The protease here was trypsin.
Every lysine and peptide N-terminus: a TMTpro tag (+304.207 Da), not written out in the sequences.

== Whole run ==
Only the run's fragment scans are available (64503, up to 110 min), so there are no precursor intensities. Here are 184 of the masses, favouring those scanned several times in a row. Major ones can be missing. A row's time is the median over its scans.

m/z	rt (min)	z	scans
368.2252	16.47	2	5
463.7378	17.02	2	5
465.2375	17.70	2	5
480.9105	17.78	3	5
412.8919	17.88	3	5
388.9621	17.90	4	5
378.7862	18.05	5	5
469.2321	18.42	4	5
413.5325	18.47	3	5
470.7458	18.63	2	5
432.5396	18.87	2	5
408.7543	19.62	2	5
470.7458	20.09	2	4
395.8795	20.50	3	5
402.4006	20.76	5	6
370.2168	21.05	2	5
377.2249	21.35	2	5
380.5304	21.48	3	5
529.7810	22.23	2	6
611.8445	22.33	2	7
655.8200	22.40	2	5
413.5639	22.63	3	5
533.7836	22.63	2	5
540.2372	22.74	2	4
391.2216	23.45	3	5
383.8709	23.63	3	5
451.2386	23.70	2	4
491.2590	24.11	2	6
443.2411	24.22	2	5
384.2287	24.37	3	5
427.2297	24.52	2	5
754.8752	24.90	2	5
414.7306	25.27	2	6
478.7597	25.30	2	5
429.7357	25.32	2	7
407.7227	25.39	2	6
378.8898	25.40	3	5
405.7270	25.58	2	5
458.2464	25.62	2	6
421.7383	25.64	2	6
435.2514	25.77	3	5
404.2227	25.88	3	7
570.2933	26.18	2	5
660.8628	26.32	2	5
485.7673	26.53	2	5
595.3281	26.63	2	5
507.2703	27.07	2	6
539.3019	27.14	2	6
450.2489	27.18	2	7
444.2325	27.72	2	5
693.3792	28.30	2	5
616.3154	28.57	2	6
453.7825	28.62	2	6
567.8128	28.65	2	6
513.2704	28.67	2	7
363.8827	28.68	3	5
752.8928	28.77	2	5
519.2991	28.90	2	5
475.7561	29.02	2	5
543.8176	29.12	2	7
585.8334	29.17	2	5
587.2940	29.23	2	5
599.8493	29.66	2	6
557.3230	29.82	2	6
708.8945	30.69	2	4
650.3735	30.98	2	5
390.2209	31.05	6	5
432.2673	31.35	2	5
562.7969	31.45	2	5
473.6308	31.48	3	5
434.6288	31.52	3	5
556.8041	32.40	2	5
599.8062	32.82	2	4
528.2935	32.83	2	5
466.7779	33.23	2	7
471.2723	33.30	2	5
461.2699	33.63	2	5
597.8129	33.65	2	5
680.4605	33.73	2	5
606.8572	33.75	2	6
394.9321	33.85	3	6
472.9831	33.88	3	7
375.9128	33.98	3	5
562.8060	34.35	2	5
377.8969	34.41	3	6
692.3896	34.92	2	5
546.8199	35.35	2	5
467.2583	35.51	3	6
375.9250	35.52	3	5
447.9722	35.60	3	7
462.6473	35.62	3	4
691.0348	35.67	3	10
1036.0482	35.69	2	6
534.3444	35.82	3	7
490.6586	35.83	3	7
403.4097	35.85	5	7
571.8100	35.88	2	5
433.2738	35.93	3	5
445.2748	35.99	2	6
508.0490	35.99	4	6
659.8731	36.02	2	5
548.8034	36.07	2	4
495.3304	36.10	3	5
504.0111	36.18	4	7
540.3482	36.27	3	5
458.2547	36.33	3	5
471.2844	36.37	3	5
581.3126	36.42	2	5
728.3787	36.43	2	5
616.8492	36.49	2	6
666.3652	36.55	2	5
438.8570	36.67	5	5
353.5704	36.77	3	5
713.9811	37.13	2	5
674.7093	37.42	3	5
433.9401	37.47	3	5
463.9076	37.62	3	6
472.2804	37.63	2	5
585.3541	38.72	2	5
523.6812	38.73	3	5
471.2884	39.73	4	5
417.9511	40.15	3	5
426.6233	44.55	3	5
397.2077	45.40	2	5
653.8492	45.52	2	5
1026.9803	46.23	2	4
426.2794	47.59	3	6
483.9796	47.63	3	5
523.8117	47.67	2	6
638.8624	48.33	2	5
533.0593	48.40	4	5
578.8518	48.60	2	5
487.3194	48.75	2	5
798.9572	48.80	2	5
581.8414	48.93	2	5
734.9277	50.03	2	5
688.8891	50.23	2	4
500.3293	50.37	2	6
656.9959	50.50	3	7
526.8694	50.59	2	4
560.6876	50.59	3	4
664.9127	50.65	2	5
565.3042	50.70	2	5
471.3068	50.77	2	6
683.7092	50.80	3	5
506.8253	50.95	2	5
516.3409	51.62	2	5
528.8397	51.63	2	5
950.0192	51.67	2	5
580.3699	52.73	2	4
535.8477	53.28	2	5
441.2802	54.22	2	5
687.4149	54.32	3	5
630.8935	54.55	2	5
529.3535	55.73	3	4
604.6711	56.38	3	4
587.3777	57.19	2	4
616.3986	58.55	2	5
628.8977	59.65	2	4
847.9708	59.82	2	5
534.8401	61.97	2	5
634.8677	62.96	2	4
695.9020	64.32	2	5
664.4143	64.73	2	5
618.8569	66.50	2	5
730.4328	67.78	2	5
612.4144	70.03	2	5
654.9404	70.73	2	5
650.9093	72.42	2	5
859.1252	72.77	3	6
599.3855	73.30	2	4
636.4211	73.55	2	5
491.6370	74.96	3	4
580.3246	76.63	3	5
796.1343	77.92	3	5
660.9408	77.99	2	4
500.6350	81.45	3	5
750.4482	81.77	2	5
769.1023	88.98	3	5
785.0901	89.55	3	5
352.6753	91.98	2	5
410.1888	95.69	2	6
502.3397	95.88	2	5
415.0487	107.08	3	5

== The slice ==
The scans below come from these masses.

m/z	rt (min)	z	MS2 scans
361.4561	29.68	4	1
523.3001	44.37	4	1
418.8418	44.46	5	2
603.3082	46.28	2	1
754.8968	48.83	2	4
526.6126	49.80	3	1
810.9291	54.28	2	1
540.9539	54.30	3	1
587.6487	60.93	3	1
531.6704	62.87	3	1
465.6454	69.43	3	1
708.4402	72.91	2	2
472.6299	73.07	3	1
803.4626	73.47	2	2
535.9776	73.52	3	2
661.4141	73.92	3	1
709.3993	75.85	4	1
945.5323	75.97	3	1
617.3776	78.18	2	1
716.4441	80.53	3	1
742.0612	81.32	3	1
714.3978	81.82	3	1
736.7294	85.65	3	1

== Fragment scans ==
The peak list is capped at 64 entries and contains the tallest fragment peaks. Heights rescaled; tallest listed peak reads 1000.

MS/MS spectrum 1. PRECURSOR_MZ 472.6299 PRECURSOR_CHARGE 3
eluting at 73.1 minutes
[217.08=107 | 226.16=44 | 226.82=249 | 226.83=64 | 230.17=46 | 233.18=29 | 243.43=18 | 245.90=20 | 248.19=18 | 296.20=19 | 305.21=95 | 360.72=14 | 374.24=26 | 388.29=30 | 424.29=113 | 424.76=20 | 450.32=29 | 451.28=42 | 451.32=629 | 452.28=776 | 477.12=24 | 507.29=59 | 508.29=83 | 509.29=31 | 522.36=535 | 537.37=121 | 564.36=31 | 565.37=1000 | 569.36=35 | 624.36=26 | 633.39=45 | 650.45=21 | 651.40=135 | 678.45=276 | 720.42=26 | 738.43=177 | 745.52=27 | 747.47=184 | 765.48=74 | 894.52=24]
ID: FILSEAK (99%)
Fragment ions: 217.08 is internal-SE, 226.16 is y1 2+, 305.21 is whole tag, 360.72 is y4-H2O 2+, 424.29 is a1, 451.32 is y1, 452.28 is b1, 522.36 is y2, 537.37 is a2, 565.37 is b2, 633.39 is y3-H2O, 650.45 is a3, 651.40 is y3, 678.45 is b3, 720.42 is y4-H2O, 738.43 is y4, 747.47 is b4-H2O, 765.48 is b4, 894.52 is b5

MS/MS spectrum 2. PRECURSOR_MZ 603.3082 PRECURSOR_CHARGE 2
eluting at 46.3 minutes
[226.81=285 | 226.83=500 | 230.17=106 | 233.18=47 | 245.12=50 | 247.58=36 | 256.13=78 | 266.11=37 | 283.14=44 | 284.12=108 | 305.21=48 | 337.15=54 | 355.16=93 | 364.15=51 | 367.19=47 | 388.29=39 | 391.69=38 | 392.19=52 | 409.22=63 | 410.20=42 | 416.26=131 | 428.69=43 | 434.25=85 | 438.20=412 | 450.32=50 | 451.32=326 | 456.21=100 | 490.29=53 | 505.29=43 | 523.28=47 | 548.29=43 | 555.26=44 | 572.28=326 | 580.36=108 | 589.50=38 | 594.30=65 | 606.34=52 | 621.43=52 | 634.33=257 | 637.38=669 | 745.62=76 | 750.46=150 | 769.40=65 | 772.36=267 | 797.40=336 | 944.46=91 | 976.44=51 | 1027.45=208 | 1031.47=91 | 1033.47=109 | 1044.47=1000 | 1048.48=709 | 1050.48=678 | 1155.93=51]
ID: EAEYFSR (98%)
Fragment ions: 245.12 is y2-NH3, 305.21 is whole tag, 364.15 is internal-AEY, 392.19 is y3-NH3, 409.22 is y3, 434.25 is b1, 505.29 is b2, 555.26 is y4-NH3, 572.28 is y4, 594.30 is parent-H2O 2+, 606.34 is a3, 634.33 is b3, 769.40 is a4, 772.36 is y6, 797.40 is b4, 944.46 is b5

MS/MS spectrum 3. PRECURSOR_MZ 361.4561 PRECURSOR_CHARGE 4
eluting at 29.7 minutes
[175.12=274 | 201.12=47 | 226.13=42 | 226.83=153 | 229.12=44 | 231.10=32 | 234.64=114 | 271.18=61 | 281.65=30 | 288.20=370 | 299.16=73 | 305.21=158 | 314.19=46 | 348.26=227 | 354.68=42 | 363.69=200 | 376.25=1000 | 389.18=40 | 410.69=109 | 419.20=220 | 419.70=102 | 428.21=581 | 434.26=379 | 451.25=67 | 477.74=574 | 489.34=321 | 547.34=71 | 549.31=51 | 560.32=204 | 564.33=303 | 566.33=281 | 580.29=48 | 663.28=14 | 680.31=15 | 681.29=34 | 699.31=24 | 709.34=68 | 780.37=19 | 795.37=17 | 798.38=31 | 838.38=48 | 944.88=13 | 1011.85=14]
ID: AIVEEEHRR (99%)
Fragment ions: 175.12 is y1, 201.12 is internal-VE-CO, 226.13 is y3-NH3 2+, 229.12 is internal-VE, 234.64 is y3 2+, 299.16 is y4 2+, 305.21 is whole tag, 314.19 is y2-NH3, 348.26 is a1, 354.68 is y5-H2O 2+, 363.69 is y5 2+, 376.25 is b1, 419.20 is y6-H2O 2+, 419.70 is y6-NH3 2+, 428.21 is y6 2+, 451.25 is y3-NH3, 477.74 is y7 2+, 489.34 is b2, 580.29 is y4-NH3, 709.34 is y5-NH3, 838.38 is y6-NH3

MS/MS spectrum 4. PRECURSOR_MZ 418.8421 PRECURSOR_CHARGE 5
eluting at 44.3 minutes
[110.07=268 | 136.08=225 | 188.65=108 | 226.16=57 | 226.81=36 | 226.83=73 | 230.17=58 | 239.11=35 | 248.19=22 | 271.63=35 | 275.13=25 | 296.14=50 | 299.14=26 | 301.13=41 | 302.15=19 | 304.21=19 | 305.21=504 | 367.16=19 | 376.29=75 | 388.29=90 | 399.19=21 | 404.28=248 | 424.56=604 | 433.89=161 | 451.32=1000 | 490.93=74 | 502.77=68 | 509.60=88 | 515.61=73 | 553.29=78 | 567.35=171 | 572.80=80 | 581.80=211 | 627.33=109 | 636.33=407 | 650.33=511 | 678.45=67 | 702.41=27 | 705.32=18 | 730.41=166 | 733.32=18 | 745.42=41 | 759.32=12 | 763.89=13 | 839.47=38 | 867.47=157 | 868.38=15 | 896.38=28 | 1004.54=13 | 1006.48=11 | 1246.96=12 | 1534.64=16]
ID: VYYHHTGHIGGIK (99%)
Fragment ions: 110.07 is Imm-H, 136.08 is Imm-Y, 226.16 is y1 2+, 239.11 is internal-HT, 275.13 is internal-HH, 296.14 is internal-HTG, 301.13 is internal-YH, 305.21 is whole tag, 376.29 is a1, 404.28 is b1, 433.89 is b8 3+, 451.32 is y1, 502.77 is b5 2+, 509.60 is b11 3+, 553.29 is b6 2+, 567.35 is b2, 572.80 is b7-H2O 2+, 581.80 is b7 2+, 650.33 is b8 2+, 678.45 is y4, 702.41 is a3, 730.41 is b3, 763.89 is b11 2+, 839.47 is a4, 867.47 is b4

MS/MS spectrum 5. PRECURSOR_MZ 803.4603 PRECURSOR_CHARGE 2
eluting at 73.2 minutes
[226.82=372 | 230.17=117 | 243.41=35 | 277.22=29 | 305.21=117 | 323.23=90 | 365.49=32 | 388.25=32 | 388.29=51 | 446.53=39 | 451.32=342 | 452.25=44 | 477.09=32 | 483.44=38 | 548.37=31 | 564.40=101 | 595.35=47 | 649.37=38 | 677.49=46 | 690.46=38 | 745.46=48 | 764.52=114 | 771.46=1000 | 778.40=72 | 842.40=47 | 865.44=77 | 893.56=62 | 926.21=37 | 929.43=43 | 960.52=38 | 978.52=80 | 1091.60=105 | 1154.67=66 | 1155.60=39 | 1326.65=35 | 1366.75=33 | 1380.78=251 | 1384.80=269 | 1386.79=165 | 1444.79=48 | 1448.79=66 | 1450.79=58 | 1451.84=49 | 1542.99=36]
ID: M[Oxidation]GGFESILK (99%)
Fragment ions: 305.21 is whole tag, 451.32 is y1, 452.25 is b1, 564.40 is y2, 649.37 is b4-CH4SO, 677.49 is y3, 764.52 is y4, 771.46 is parent-CH4SO 2+, 778.40 is b5-CH4SO, 842.40 is b5, 865.44 is b6-CH4SO, 893.56 is y5, 929.43 is b6, 978.52 is b7-CH4SO, 1091.60 is b8-CH4SO, 1154.67 is y8, 1155.60 is b8

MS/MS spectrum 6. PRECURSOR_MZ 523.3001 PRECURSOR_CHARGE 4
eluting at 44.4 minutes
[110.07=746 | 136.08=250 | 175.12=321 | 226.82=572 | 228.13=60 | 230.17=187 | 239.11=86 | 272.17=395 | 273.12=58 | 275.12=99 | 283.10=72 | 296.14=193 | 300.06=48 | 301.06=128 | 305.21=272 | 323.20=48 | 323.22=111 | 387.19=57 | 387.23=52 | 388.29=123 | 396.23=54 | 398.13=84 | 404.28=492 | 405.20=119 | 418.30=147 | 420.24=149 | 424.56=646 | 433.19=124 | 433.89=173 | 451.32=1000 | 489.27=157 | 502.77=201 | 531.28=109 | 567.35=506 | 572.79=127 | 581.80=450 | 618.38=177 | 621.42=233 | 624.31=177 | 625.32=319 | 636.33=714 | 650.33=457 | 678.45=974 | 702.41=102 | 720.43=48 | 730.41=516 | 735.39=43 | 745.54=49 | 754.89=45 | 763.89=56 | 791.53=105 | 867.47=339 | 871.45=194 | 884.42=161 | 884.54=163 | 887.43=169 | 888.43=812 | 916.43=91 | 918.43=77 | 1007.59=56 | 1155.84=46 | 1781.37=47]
Same neutral mass as scan 4, at another charge and at about the same time. Shared peaks include that scan's b4, b5 2+, b7 2+, b8 2+, b8 3+, b11 2+, y1 and y4.
ID: VYYHHTGHIGGIK (99%)
Fragment ions: 110.07 is Imm-H, 136.08 is Imm-Y, 228.13 is internal-IGG, 239.11 is internal-HT, 275.12 is internal-HH, 296.14 is internal-HTG, 305.21 is whole tag, 404.28 is b1, 433.19 is internal-HHTG, 433.89 is b8 3+, 451.32 is y1, 502.77 is b5 2+, 567.35 is b2, 572.79 is b7-H2O 2+, 581.80 is b7 2+, 621.42 is y3, 650.33 is b8 2+, 678.45 is y4, 702.41 is a3, 730.41 is b3, 735.39 is b10 2+, 754.89 is b11-H2O 2+, 763.89 is b11 2+, 791.53 is y5, 867.47 is b4

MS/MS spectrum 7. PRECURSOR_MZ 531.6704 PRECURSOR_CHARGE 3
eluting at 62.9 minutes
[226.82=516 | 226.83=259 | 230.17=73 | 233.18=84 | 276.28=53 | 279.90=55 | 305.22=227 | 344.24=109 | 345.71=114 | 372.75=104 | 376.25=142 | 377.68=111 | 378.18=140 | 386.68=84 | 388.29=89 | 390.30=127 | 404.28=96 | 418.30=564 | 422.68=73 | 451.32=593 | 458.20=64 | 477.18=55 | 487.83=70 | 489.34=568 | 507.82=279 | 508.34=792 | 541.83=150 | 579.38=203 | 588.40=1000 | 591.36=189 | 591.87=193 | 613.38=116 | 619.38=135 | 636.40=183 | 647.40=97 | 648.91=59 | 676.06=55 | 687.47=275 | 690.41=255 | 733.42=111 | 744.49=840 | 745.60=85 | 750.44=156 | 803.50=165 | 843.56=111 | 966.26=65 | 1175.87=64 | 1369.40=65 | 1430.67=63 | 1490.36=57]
ID: IAVVGVNGAGK (99%)
Fragment ions: 305.22 is whole tag, 390.30 is a1, 418.30 is b1, 451.32 is y1, 489.34 is b2, 508.34 is y2, 579.38 is y3, 588.40 is b3, 619.38 is y4-NH3, 636.40 is y4, 687.47 is b4, 733.42 is y5-NH3, 744.49 is b5, 750.44 is y5, 843.56 is b6

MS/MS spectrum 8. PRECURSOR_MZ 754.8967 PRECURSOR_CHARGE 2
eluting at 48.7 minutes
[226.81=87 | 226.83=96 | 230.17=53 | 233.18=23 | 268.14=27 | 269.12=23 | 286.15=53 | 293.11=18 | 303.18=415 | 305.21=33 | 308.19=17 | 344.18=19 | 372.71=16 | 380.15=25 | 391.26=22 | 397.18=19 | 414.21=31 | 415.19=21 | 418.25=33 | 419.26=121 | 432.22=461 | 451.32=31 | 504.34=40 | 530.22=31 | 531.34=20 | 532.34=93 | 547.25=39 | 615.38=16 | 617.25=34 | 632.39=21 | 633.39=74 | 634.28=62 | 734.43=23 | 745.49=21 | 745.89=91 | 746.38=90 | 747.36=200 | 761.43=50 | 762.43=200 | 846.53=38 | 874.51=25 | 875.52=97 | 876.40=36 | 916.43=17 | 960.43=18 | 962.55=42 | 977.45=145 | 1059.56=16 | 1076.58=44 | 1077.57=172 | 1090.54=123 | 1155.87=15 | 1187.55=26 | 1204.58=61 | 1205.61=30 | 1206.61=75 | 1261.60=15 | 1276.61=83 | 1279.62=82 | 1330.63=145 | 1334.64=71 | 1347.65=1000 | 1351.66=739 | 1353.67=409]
ID: NITELSDEQR (99%)
Fragment ions: 286.15 is y2-NH3, 303.18 is y2, 305.21 is whole tag, 344.18 is internal-ITE, 391.26 is a1, 414.21 is y3-H2O, 415.19 is y3-NH3, 419.26 is b1, 432.22 is y3, 504.34 is a2, 530.22 is y4-NH3, 532.34 is b2, 547.25 is y4, 615.38 is b3-H2O, 617.25 is y5-NH3, 633.39 is b3, 634.28 is y5, 734.43 is a4, 745.89 is parent-H2O 2+, 746.38 is parent-NH3 2+, 747.36 is y6, 762.43 is b4, 875.52 is b5, 876.40 is y7, 960.43 is y8-NH3, 962.55 is b6, 977.45 is y8, 1059.56 is b7-H2O, 1077.57 is b7, 1090.54 is y9, 1206.61 is b8

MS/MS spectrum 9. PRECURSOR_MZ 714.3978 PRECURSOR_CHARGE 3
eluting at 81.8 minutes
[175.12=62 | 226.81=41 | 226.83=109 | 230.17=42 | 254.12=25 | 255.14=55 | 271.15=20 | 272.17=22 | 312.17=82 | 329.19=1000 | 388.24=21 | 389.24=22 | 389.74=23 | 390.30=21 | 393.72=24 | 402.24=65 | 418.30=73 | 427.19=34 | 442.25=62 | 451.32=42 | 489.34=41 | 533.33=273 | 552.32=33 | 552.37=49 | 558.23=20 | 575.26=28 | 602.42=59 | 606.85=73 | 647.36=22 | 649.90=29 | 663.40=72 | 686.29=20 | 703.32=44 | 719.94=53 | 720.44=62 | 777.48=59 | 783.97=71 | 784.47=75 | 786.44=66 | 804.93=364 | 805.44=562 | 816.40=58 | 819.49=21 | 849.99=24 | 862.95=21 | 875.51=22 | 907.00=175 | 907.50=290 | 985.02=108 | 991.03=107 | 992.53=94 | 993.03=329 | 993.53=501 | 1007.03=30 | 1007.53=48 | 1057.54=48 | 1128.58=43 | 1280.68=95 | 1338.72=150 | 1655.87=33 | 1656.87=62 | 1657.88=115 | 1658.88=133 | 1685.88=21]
ID: LDNRPLAQLLQMDGPR (99%)
Fragment ions: 175.12 is y1, 255.14 is y2-NH3, 271.15 is internal-NR, 272.17 is y2, 312.17 is y3-NH3, 329.19 is y3, 390.30 is a1, 393.72 is b4-NH3 2+, 402.24 is b4 2+, 418.30 is b1, 427.19 is y4-NH3, 442.25 is b5-NH3 2+, 533.33 is b2, 558.23 is y5-NH3, 575.26 is y5, 606.85 is b8 2+, 647.36 is b3, 663.40 is b9 2+, 686.29 is y6-NH3, 703.32 is y6, 719.94 is b10 2+, 720.44 is b10 2+ isotope, 783.97 is b11 2+, 784.47 is b11 2+ isotope, 786.44 is b4-NH3, 804.93 is y14 2+, 805.44 is y14 2+ isotope, 816.40 is y7, 907.00 is b13 2+, 907.50 is b13 2+ isotope, 1057.54 is y9, 1128.58 is y10, 1338.72 is y12

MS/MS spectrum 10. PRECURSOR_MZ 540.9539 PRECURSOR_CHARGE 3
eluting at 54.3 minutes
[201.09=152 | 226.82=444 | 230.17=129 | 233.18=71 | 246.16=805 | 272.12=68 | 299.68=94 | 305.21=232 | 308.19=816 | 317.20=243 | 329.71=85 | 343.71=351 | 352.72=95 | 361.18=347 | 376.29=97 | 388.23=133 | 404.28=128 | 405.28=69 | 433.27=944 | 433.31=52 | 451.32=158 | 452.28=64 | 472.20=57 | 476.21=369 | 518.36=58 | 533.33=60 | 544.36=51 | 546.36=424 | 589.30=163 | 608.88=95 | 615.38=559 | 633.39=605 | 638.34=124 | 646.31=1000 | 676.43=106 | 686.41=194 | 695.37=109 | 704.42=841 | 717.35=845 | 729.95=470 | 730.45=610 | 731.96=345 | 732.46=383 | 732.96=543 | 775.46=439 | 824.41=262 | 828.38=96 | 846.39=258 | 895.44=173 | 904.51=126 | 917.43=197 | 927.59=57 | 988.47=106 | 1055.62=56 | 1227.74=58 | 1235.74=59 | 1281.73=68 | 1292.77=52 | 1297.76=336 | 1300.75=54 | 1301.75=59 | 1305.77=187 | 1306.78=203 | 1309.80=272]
ID: QLSAAEAGLDDAR (99%)
Fragment ions: 201.09 is internal-AE, 246.16 is y2, 272.12 is internal-AAE, 305.21 is whole tag, 361.18 is y3, 405.28 is a1, 433.27 is b1, 476.21 is y4, 518.36 is a2, 546.36 is b2, 589.30 is y5, 615.38 is b3-H2O, 633.39 is b3, 646.31 is y6, 676.43 is a4, 686.41 is b4-H2O, 704.42 is b4, 717.35 is y7, 775.46 is b5, 828.38 is y8-H2O, 846.39 is y8, 904.51 is b6, 917.43 is y9, 988.47 is y10

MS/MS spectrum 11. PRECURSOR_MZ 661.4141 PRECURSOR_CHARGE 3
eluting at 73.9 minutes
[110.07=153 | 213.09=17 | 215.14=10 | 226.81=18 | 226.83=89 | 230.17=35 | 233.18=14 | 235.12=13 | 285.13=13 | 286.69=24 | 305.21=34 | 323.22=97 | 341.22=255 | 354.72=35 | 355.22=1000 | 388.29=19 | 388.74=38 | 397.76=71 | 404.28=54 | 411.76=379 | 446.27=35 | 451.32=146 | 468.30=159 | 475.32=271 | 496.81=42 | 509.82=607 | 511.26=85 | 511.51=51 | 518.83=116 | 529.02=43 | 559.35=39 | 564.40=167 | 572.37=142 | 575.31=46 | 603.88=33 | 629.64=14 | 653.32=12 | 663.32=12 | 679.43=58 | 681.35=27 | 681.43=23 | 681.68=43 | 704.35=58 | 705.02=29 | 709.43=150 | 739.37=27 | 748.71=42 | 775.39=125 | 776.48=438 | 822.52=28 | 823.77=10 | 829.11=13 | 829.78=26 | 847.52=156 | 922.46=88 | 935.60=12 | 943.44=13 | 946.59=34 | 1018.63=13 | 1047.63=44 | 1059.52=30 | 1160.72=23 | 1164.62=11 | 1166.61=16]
ID: VAPHILTVAPDLK (99%)
Fragment ions: 110.07 is Imm-H, 213.09 is internal-PD, 215.14 is internal-LT, 235.12 is internal-PH, 305.21 is whole tag, 355.22 is b4 2+, 388.74 is y4 2+, 404.28 is b1, 411.76 is b5 2+, 451.32 is y1, 468.30 is b6 2+, 475.32 is b2, 509.82 is b7-H2O 2+, 518.83 is b7 2+, 559.35 is b8-H2O 2+, 564.40 is y2, 572.37 is b3, 603.88 is b9 2+, 679.43 is y3, 681.43 is a4, 709.43 is b4, 776.48 is y4, 822.52 is b5, 847.52 is y5, 935.60 is b6, 946.59 is y6, 1018.63 is b7-H2O, 1047.63 is y7, 1160.72 is y8

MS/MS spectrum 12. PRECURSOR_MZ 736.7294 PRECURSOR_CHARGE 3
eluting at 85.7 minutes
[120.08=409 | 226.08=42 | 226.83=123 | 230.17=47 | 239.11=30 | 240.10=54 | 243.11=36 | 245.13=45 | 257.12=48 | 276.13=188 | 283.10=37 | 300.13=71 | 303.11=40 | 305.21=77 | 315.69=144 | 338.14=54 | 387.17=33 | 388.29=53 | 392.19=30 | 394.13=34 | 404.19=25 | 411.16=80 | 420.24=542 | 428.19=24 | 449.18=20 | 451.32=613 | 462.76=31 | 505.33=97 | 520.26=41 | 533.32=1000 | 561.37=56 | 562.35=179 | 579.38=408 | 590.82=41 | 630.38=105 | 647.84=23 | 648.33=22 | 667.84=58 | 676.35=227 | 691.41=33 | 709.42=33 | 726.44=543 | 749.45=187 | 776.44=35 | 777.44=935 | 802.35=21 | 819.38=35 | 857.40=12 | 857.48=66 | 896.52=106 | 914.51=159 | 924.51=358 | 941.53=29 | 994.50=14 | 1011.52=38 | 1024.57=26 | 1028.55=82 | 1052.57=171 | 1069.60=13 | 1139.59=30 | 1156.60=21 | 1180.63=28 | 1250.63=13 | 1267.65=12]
ID: DIPFFQQNGMFQK (99%)
Fragment ions: 120.08 is Imm-F, 243.11 is internal-QN, 245.13 is internal-PF, 257.12 is internal-QQ, 276.13 is internal-FQ, 300.13 is internal-QNG, 303.11 is internal-NGM, 305.21 is whole tag, 392.19 is internal-PFF, 404.19 is internal-FQQ, 420.24 is b1, 428.19 is internal-QQNG, 451.32 is y1, 505.33 is a2, 520.26 is internal-PFFQ, 533.32 is b2, 561.37 is y2-H2O, 562.35 is y2-NH3, 579.38 is y2, 630.38 is b3, 709.42 is y3-NH3, 726.44 is y3, 749.45 is a4, 777.44 is b4, 857.48 is y4, 896.52 is a5, 914.51 is y5, 924.51 is b5, 1011.52 is y6-NH3, 1024.57 is a6, 1028.55 is y6, 1052.57 is b6, 1139.59 is y7-NH3, 1156.60 is y7, 1180.63 is b7

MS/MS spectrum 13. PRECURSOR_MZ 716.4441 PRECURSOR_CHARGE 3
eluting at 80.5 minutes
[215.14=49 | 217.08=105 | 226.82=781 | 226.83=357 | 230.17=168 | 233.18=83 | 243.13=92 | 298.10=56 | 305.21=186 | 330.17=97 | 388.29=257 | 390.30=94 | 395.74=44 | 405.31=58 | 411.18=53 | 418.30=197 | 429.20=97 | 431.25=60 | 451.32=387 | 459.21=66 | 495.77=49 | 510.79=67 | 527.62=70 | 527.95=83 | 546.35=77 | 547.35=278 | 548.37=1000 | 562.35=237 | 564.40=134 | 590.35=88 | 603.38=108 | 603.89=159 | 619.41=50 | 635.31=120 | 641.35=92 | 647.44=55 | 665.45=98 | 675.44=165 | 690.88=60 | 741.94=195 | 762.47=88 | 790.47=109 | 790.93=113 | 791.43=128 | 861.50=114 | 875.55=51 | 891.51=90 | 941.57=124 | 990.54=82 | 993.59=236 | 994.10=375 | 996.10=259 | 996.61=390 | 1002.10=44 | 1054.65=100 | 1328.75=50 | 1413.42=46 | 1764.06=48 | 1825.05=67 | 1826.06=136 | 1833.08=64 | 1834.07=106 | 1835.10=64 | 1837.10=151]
ID: IQKDLFETLK (99%)
Fragment ions: 305.21 is whole tag, 390.30 is a1, 418.30 is b1, 451.32 is y1, 546.35 is b2, 547.35 is b4 2+, 564.40 is y2, 603.89 is b5 2+, 647.44 is y3-H2O, 665.45 is y3, 741.94 is b7 2+, 941.57 is y5, 1054.65 is y6

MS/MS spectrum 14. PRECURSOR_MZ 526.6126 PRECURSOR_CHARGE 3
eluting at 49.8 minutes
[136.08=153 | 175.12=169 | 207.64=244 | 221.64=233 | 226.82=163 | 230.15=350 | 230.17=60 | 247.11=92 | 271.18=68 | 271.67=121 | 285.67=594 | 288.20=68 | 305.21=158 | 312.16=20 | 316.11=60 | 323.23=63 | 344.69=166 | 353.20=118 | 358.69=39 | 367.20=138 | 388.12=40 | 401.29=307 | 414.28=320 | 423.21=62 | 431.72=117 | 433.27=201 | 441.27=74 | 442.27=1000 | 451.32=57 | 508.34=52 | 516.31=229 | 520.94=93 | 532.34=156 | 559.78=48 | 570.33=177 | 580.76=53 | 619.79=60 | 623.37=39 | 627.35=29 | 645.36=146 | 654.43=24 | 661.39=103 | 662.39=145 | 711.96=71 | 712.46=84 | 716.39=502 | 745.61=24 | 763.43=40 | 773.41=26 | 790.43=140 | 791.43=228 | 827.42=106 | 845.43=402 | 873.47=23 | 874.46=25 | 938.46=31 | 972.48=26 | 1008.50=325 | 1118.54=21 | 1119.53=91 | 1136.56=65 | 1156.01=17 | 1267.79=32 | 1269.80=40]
ID: HQYEAEDILR (99%)
Fragment ions: 136.08 is Imm-Y, 175.12 is y1, 221.64 is b1 2+, 271.18 is y2-NH3, 285.67 is b2 2+, 288.20 is y2, 305.21 is whole tag, 316.11 is internal-AED, 358.69 is b3-NH3 2+, 367.20 is b3 2+, 401.29 is y3, 414.28 is a1, 423.21 is b4-NH3 2+, 431.72 is b4 2+, 442.27 is b1, 516.31 is y4, 520.94 is parent-NH3 3+, 559.78 is y9-H2O 2+, 570.33 is b2, 580.76 is b7-NH3 2+, 627.35 is y5-H2O, 645.36 is y5, 716.39 is y6, 827.42 is y7-H2O, 845.43 is y7, 1008.50 is y8, 1118.54 is y9-H2O, 1119.53 is y9-NH3, 1136.56 is y9

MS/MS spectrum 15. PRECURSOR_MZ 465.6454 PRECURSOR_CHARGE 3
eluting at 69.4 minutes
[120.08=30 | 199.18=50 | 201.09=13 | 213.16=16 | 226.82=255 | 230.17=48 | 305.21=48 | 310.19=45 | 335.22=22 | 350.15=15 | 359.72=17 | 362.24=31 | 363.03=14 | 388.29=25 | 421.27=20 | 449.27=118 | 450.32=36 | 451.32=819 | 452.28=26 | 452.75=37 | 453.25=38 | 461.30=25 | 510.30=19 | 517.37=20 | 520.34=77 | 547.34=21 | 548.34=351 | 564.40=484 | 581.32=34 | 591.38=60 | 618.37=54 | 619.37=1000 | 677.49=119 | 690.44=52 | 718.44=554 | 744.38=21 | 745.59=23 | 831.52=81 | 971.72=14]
ID: GSVAVLIK (99%)
Fragment ions: 213.16 is internal-VL, 305.21 is whole tag, 362.24 is b1, 421.27 is a2, 449.27 is b2, 451.32 is y1, 520.34 is a3, 548.34 is b3, 564.40 is y2, 591.38 is a4, 619.37 is b4, 677.49 is y3, 690.44 is a5, 718.44 is b5, 831.52 is b6

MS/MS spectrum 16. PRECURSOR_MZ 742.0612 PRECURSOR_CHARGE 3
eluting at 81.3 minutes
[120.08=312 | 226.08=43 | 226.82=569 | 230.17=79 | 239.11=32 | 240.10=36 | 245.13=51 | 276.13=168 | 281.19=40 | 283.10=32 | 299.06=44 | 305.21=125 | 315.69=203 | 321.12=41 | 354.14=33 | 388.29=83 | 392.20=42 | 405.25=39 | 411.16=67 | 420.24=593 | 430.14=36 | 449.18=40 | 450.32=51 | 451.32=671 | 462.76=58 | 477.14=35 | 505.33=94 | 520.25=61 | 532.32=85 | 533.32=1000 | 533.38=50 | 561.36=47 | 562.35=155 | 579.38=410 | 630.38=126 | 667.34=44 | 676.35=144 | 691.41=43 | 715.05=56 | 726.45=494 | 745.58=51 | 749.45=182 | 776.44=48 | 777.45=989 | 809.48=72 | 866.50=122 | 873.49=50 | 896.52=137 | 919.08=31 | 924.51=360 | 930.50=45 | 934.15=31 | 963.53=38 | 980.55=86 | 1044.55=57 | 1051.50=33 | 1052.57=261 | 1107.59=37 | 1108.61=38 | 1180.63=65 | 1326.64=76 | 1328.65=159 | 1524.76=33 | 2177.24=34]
Relative to scan 12, the neutral mass is about 16.00 Da heavier. Shared peaks include scan 12's b3, b4, b5, b6, b7, y1, y2 and y3. Moved by the same mass: that scan's y4 to 873.49, y5 to 930.50, y6 to 1044.55.
ID: DIPFFQQNGM[Oxidation]FQK (99%)
Fragment ions: 120.08 is Imm-F, 245.13 is internal-PF, 276.13 is internal-FQ, 305.21 is whole tag, 392.20 is internal-PFF, 420.24 is b1, 451.32 is y1, 505.33 is a2, 520.25 is internal-PFFQ, 533.32 is b2, 561.36 is y2-H2O, 562.35 is y2-NH3, 579.38 is y2, 630.38 is b3, 726.45 is y3, 749.45 is a4, 777.45 is b4, 809.48 is y4-CH4SO, 866.50 is y5-CH4SO, 873.49 is y4, 896.52 is a5, 924.51 is b5, 930.50 is y5, 980.55 is y6-CH4SO, 1044.55 is y6, 1052.57 is b6, 1108.61 is y7-CH4SO, 1180.63 is b7

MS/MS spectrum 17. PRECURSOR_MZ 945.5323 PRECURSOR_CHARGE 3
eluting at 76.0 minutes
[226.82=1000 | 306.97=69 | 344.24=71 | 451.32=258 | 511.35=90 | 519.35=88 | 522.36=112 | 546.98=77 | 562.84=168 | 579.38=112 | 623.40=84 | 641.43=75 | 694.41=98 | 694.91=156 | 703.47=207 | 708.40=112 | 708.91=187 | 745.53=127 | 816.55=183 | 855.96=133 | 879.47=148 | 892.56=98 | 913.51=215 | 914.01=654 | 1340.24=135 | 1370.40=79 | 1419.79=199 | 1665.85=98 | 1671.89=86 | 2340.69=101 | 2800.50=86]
ID: TIIALHGNPGHPEDWSLLQK (90%)
Fragment ions: 451.32 is y1, 519.35 is b2, 562.84 is b8 2+, 579.38 is y2, 703.47 is b4, 708.40 is b11 2+, 708.91 is b11 2+ isotope, 816.55 is b5, 855.96 is y12 2+, 1419.79 is y9

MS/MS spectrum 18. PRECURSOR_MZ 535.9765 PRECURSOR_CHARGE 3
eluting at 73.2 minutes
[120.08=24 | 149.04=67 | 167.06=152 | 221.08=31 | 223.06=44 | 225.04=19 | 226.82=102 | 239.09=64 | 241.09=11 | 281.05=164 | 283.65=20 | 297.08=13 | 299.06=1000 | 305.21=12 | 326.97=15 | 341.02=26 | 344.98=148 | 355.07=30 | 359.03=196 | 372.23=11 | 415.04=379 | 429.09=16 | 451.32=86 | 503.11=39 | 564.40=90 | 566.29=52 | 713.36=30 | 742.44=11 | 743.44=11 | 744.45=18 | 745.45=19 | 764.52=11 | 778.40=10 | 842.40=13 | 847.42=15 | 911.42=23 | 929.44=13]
Same neutral mass as scan 5, at another charge and at about the same time. Recurring here: scan 5's b5, b6, y1, y2 and y4.
ID: M[Oxidation]GGFESILK (90%)
Fragment ions: 120.08 is Imm-F, 305.21 is whole tag, 451.32 is y1, 564.40 is y2, 566.29 is b3, 713.36 is b4, 764.52 is y4, 778.40 is b5-CH4SO, 842.40 is b5, 911.42 is b6-H2O, 929.44 is b6

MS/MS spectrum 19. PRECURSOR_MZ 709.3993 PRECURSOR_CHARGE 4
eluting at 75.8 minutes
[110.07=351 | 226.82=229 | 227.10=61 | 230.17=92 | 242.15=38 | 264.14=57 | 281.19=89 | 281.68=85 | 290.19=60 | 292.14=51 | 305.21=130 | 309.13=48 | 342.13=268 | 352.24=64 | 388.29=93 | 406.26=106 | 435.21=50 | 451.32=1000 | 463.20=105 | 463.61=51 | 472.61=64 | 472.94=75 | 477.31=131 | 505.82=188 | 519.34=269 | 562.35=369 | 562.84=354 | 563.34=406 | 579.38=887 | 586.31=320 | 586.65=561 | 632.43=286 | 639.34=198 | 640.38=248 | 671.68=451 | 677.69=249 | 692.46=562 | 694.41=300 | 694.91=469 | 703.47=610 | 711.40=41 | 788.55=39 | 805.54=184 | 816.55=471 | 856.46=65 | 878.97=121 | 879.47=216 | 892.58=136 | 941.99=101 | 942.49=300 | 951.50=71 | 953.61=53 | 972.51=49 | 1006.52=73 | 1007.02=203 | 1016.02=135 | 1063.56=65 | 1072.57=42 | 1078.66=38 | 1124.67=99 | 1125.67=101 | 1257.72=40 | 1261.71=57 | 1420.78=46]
Same neutral mass as scan 17, in a different charge state and at about the same time. The peaks in common include scan 17's b2, b4, b5, b8 2+, y1 and y2.
ID: TIIALHGNPGHPEDWSLLQK (99%)
Fragment ions: 110.07 is Imm-H, 227.10 is internal-PE, 242.15 is internal-LQ, 281.68 is y2-NH3 2+, 290.19 is y2 2+, 292.14 is internal-PGH, 305.21 is whole tag, 309.13 is internal-HGN, 342.13 is internal-PED, 406.26 is b1, 451.32 is y1, 472.61 is b11 3+, 472.94 is b11 3+ isotope, 477.31 is b6 2+, 505.82 is b7 2+, 519.34 is b2, 562.35 is y2-NH3, 562.84 is b8 2+, 563.34 is b8 2+ isotope, 579.38 is y2, 586.31 is b14 3+, 586.65 is b14 3+ isotope, 632.43 is b3, 692.46 is y3, 703.47 is b4, 788.55 is a5, 805.54 is y4, 816.55 is b5, 878.97 is b14 2+, 879.47 is b14 2+ isotope, 892.58 is y5, 953.61 is b6, 1006.52 is b16-H2O 2+, 1007.02 is b16-NH3 2+, 1063.56 is b17-NH3 2+, 1078.66 is y6, 1124.67 is b8, 1125.67 is b8 isotope

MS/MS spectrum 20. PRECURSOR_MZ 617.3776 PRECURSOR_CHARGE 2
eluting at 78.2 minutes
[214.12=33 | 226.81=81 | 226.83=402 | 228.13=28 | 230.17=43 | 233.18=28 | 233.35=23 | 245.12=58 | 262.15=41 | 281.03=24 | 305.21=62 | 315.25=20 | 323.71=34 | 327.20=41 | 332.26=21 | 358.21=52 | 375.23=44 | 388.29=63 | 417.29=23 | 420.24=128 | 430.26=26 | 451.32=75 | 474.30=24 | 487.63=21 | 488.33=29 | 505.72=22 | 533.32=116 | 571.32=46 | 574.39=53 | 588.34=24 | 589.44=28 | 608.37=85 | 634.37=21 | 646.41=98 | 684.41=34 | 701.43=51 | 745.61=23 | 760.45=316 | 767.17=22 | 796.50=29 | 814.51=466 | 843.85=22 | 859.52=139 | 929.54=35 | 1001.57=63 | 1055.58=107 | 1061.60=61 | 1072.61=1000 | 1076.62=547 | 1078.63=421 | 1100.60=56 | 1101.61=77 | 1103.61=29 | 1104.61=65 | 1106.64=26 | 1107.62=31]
ID: DILNVLSR (99%)
Fragment ions: 245.12 is y2-NH3, 262.15 is y2, 305.21 is whole tag, 327.20 is internal-LNV, 358.21 is y3-NH3, 375.23 is y3, 420.24 is b1, 474.30 is y4, 533.32 is b2, 571.32 is y5-NH3, 588.34 is y5, 608.37 is parent-H2O 2+, 646.41 is b3, 684.41 is y6-NH3, 701.43 is y6, 760.45 is b4, 796.50 is y7-H2O, 814.51 is y7, 859.52 is b5

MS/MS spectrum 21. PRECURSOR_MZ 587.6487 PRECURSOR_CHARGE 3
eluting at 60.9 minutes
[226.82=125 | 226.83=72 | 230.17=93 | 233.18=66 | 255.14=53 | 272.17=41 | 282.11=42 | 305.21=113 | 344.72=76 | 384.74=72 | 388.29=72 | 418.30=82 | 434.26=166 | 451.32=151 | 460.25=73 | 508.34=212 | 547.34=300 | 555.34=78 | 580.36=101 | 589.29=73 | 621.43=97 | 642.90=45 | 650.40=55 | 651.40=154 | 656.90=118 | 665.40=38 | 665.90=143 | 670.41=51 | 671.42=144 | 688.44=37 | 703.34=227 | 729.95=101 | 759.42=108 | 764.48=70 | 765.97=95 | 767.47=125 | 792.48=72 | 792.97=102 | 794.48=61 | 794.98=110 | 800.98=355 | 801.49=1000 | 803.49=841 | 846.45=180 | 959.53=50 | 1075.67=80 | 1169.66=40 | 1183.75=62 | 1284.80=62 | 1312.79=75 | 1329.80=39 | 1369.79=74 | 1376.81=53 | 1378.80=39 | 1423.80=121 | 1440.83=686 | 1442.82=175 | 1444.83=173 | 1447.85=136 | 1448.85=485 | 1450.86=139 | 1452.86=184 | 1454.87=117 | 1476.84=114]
ID: EIPDSIVNESTPR (90%)
Fragment ions: 255.14 is y2-NH3, 272.17 is y2, 305.21 is whole tag, 434.26 is b1, 460.25 is y4, 547.34 is b2, 589.29 is y5, 703.34 is y6, 759.42 is b4, 846.45 is b5, 959.53 is b6
Probably mixed in: LNRPLTLAEK, 3+, precursor 588.37. Ions: 451.32 is y1, 580.36 is y2, 651.40 is y3, 688.44 is b3, 764.48 is y4, 1075.67 is y7, 1183.75 is b8, 1312.79 is b9

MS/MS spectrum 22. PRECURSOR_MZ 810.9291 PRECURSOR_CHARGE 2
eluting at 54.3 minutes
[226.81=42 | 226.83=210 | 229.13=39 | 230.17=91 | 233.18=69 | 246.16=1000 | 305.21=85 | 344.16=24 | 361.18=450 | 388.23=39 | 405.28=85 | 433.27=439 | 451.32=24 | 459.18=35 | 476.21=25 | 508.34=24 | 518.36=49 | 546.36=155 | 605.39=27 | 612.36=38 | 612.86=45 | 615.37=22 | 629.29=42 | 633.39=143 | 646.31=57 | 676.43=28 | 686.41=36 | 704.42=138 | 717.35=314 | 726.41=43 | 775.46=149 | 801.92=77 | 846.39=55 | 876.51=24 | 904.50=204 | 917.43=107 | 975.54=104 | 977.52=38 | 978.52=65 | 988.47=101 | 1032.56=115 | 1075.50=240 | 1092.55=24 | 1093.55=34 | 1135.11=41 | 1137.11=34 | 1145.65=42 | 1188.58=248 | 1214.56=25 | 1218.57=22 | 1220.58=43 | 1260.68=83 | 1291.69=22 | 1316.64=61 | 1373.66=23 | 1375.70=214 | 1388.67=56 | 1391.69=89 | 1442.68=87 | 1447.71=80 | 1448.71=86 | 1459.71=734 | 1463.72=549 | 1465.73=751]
The same neutral mass as scan 10, at another charge and at about the same time. Recurring here: that scan's y2, y3, y4, y6, y7, y8, y9 and y10.
ID: QLSAAEAGLDDAR (99%)
Fragment ions: 229.13 is y2-NH3, 246.16 is y2, 305.21 is whole tag, 344.16 is y3-NH3, 361.18 is y3, 405.28 is a1, 433.27 is b1, 459.18 is y4-NH3, 476.21 is y4, 518.36 is a2, 546.36 is b2, 605.39 is a3, 615.37 is b3-H2O, 629.29 is y6-NH3, 633.39 is b3, 646.31 is y6, 676.43 is a4, 686.41 is b4-H2O, 704.42 is b4, 717.35 is y7, 775.46 is b5, 801.92 is parent-H2O 2+, 846.39 is y8, 876.51 is a6, 904.50 is b6, 917.43 is y9, 975.54 is b7, 988.47 is y10, 1032.56 is b8, 1075.50 is y11, 1145.65 is b9, 1188.58 is y12, 1260.68 is b10, 1375.70 is b11

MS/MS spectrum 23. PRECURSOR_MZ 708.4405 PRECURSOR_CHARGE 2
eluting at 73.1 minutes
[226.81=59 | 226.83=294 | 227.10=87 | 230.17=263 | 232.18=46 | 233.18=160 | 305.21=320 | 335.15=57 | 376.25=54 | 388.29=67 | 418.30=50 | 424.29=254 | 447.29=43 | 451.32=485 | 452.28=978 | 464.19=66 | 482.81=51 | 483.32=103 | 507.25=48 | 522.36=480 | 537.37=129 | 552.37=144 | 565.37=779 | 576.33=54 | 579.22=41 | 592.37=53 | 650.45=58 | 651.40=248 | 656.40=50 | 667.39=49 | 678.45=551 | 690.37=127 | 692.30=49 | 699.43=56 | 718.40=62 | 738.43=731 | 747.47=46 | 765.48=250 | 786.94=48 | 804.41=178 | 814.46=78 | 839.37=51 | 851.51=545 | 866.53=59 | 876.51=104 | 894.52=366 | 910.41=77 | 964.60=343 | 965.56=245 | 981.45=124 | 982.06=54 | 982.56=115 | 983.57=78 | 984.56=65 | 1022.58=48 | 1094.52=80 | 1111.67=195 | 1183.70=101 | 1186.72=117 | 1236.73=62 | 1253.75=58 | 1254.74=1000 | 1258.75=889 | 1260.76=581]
Same neutral mass as scan 1, in a different charge state and at about the same time. Shared peaks include scan 1's b2, b3, b4, b5, y1, y2, y3 and y4.
ID: FILSEAK (99%)
Fragment ions: 305.21 is whole tag, 424.29 is a1, 451.32 is y1, 452.28 is b1, 522.36 is y2, 537.37 is a2, 565.37 is b2, 650.45 is a3, 651.40 is y3, 678.45 is b3, 699.43 is parent-H2O 2+, 738.43 is y4, 747.47 is b4-H2O, 765.48 is b4, 851.51 is y5, 866.53 is a5, 876.51 is b5-H2O, 894.52 is b5, 964.60 is y6, 965.56 is b6

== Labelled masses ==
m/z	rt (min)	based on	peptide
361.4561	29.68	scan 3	AIVEEEHRR
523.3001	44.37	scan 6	VYYHHTGHIGGIK
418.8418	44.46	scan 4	VYYHHTGHIGGIK
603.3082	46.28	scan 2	EAEYFSR
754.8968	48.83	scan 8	NITELSDEQR
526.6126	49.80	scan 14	HQYEAEDILR
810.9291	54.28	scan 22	QLSAAEAGLDDAR
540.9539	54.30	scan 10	QLSAAEAGLDDAR
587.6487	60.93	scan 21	EIPDSIVNESTPR
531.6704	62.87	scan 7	IAVVGVNGAGK
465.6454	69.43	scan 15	GSVAVLIK
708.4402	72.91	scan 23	FILSEAK
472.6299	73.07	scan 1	FILSEAK
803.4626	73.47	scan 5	M[Oxidation]GGFESILK
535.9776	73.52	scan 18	M[Oxidation]GGFESILK
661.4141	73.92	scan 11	VAPHILTVAPDLK
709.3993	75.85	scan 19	TIIALHGNPGHPEDWSLLQK
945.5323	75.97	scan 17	TIIALHGNPGHPEDWSLLQK
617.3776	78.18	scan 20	DILNVLSR
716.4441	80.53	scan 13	IQKDLFETLK
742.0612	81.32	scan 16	DIPFFQQNGM[Oxidation]FQK
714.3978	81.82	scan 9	LDNRPLAQLLQMDGPR
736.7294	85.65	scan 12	DIPFFQQNGMFQK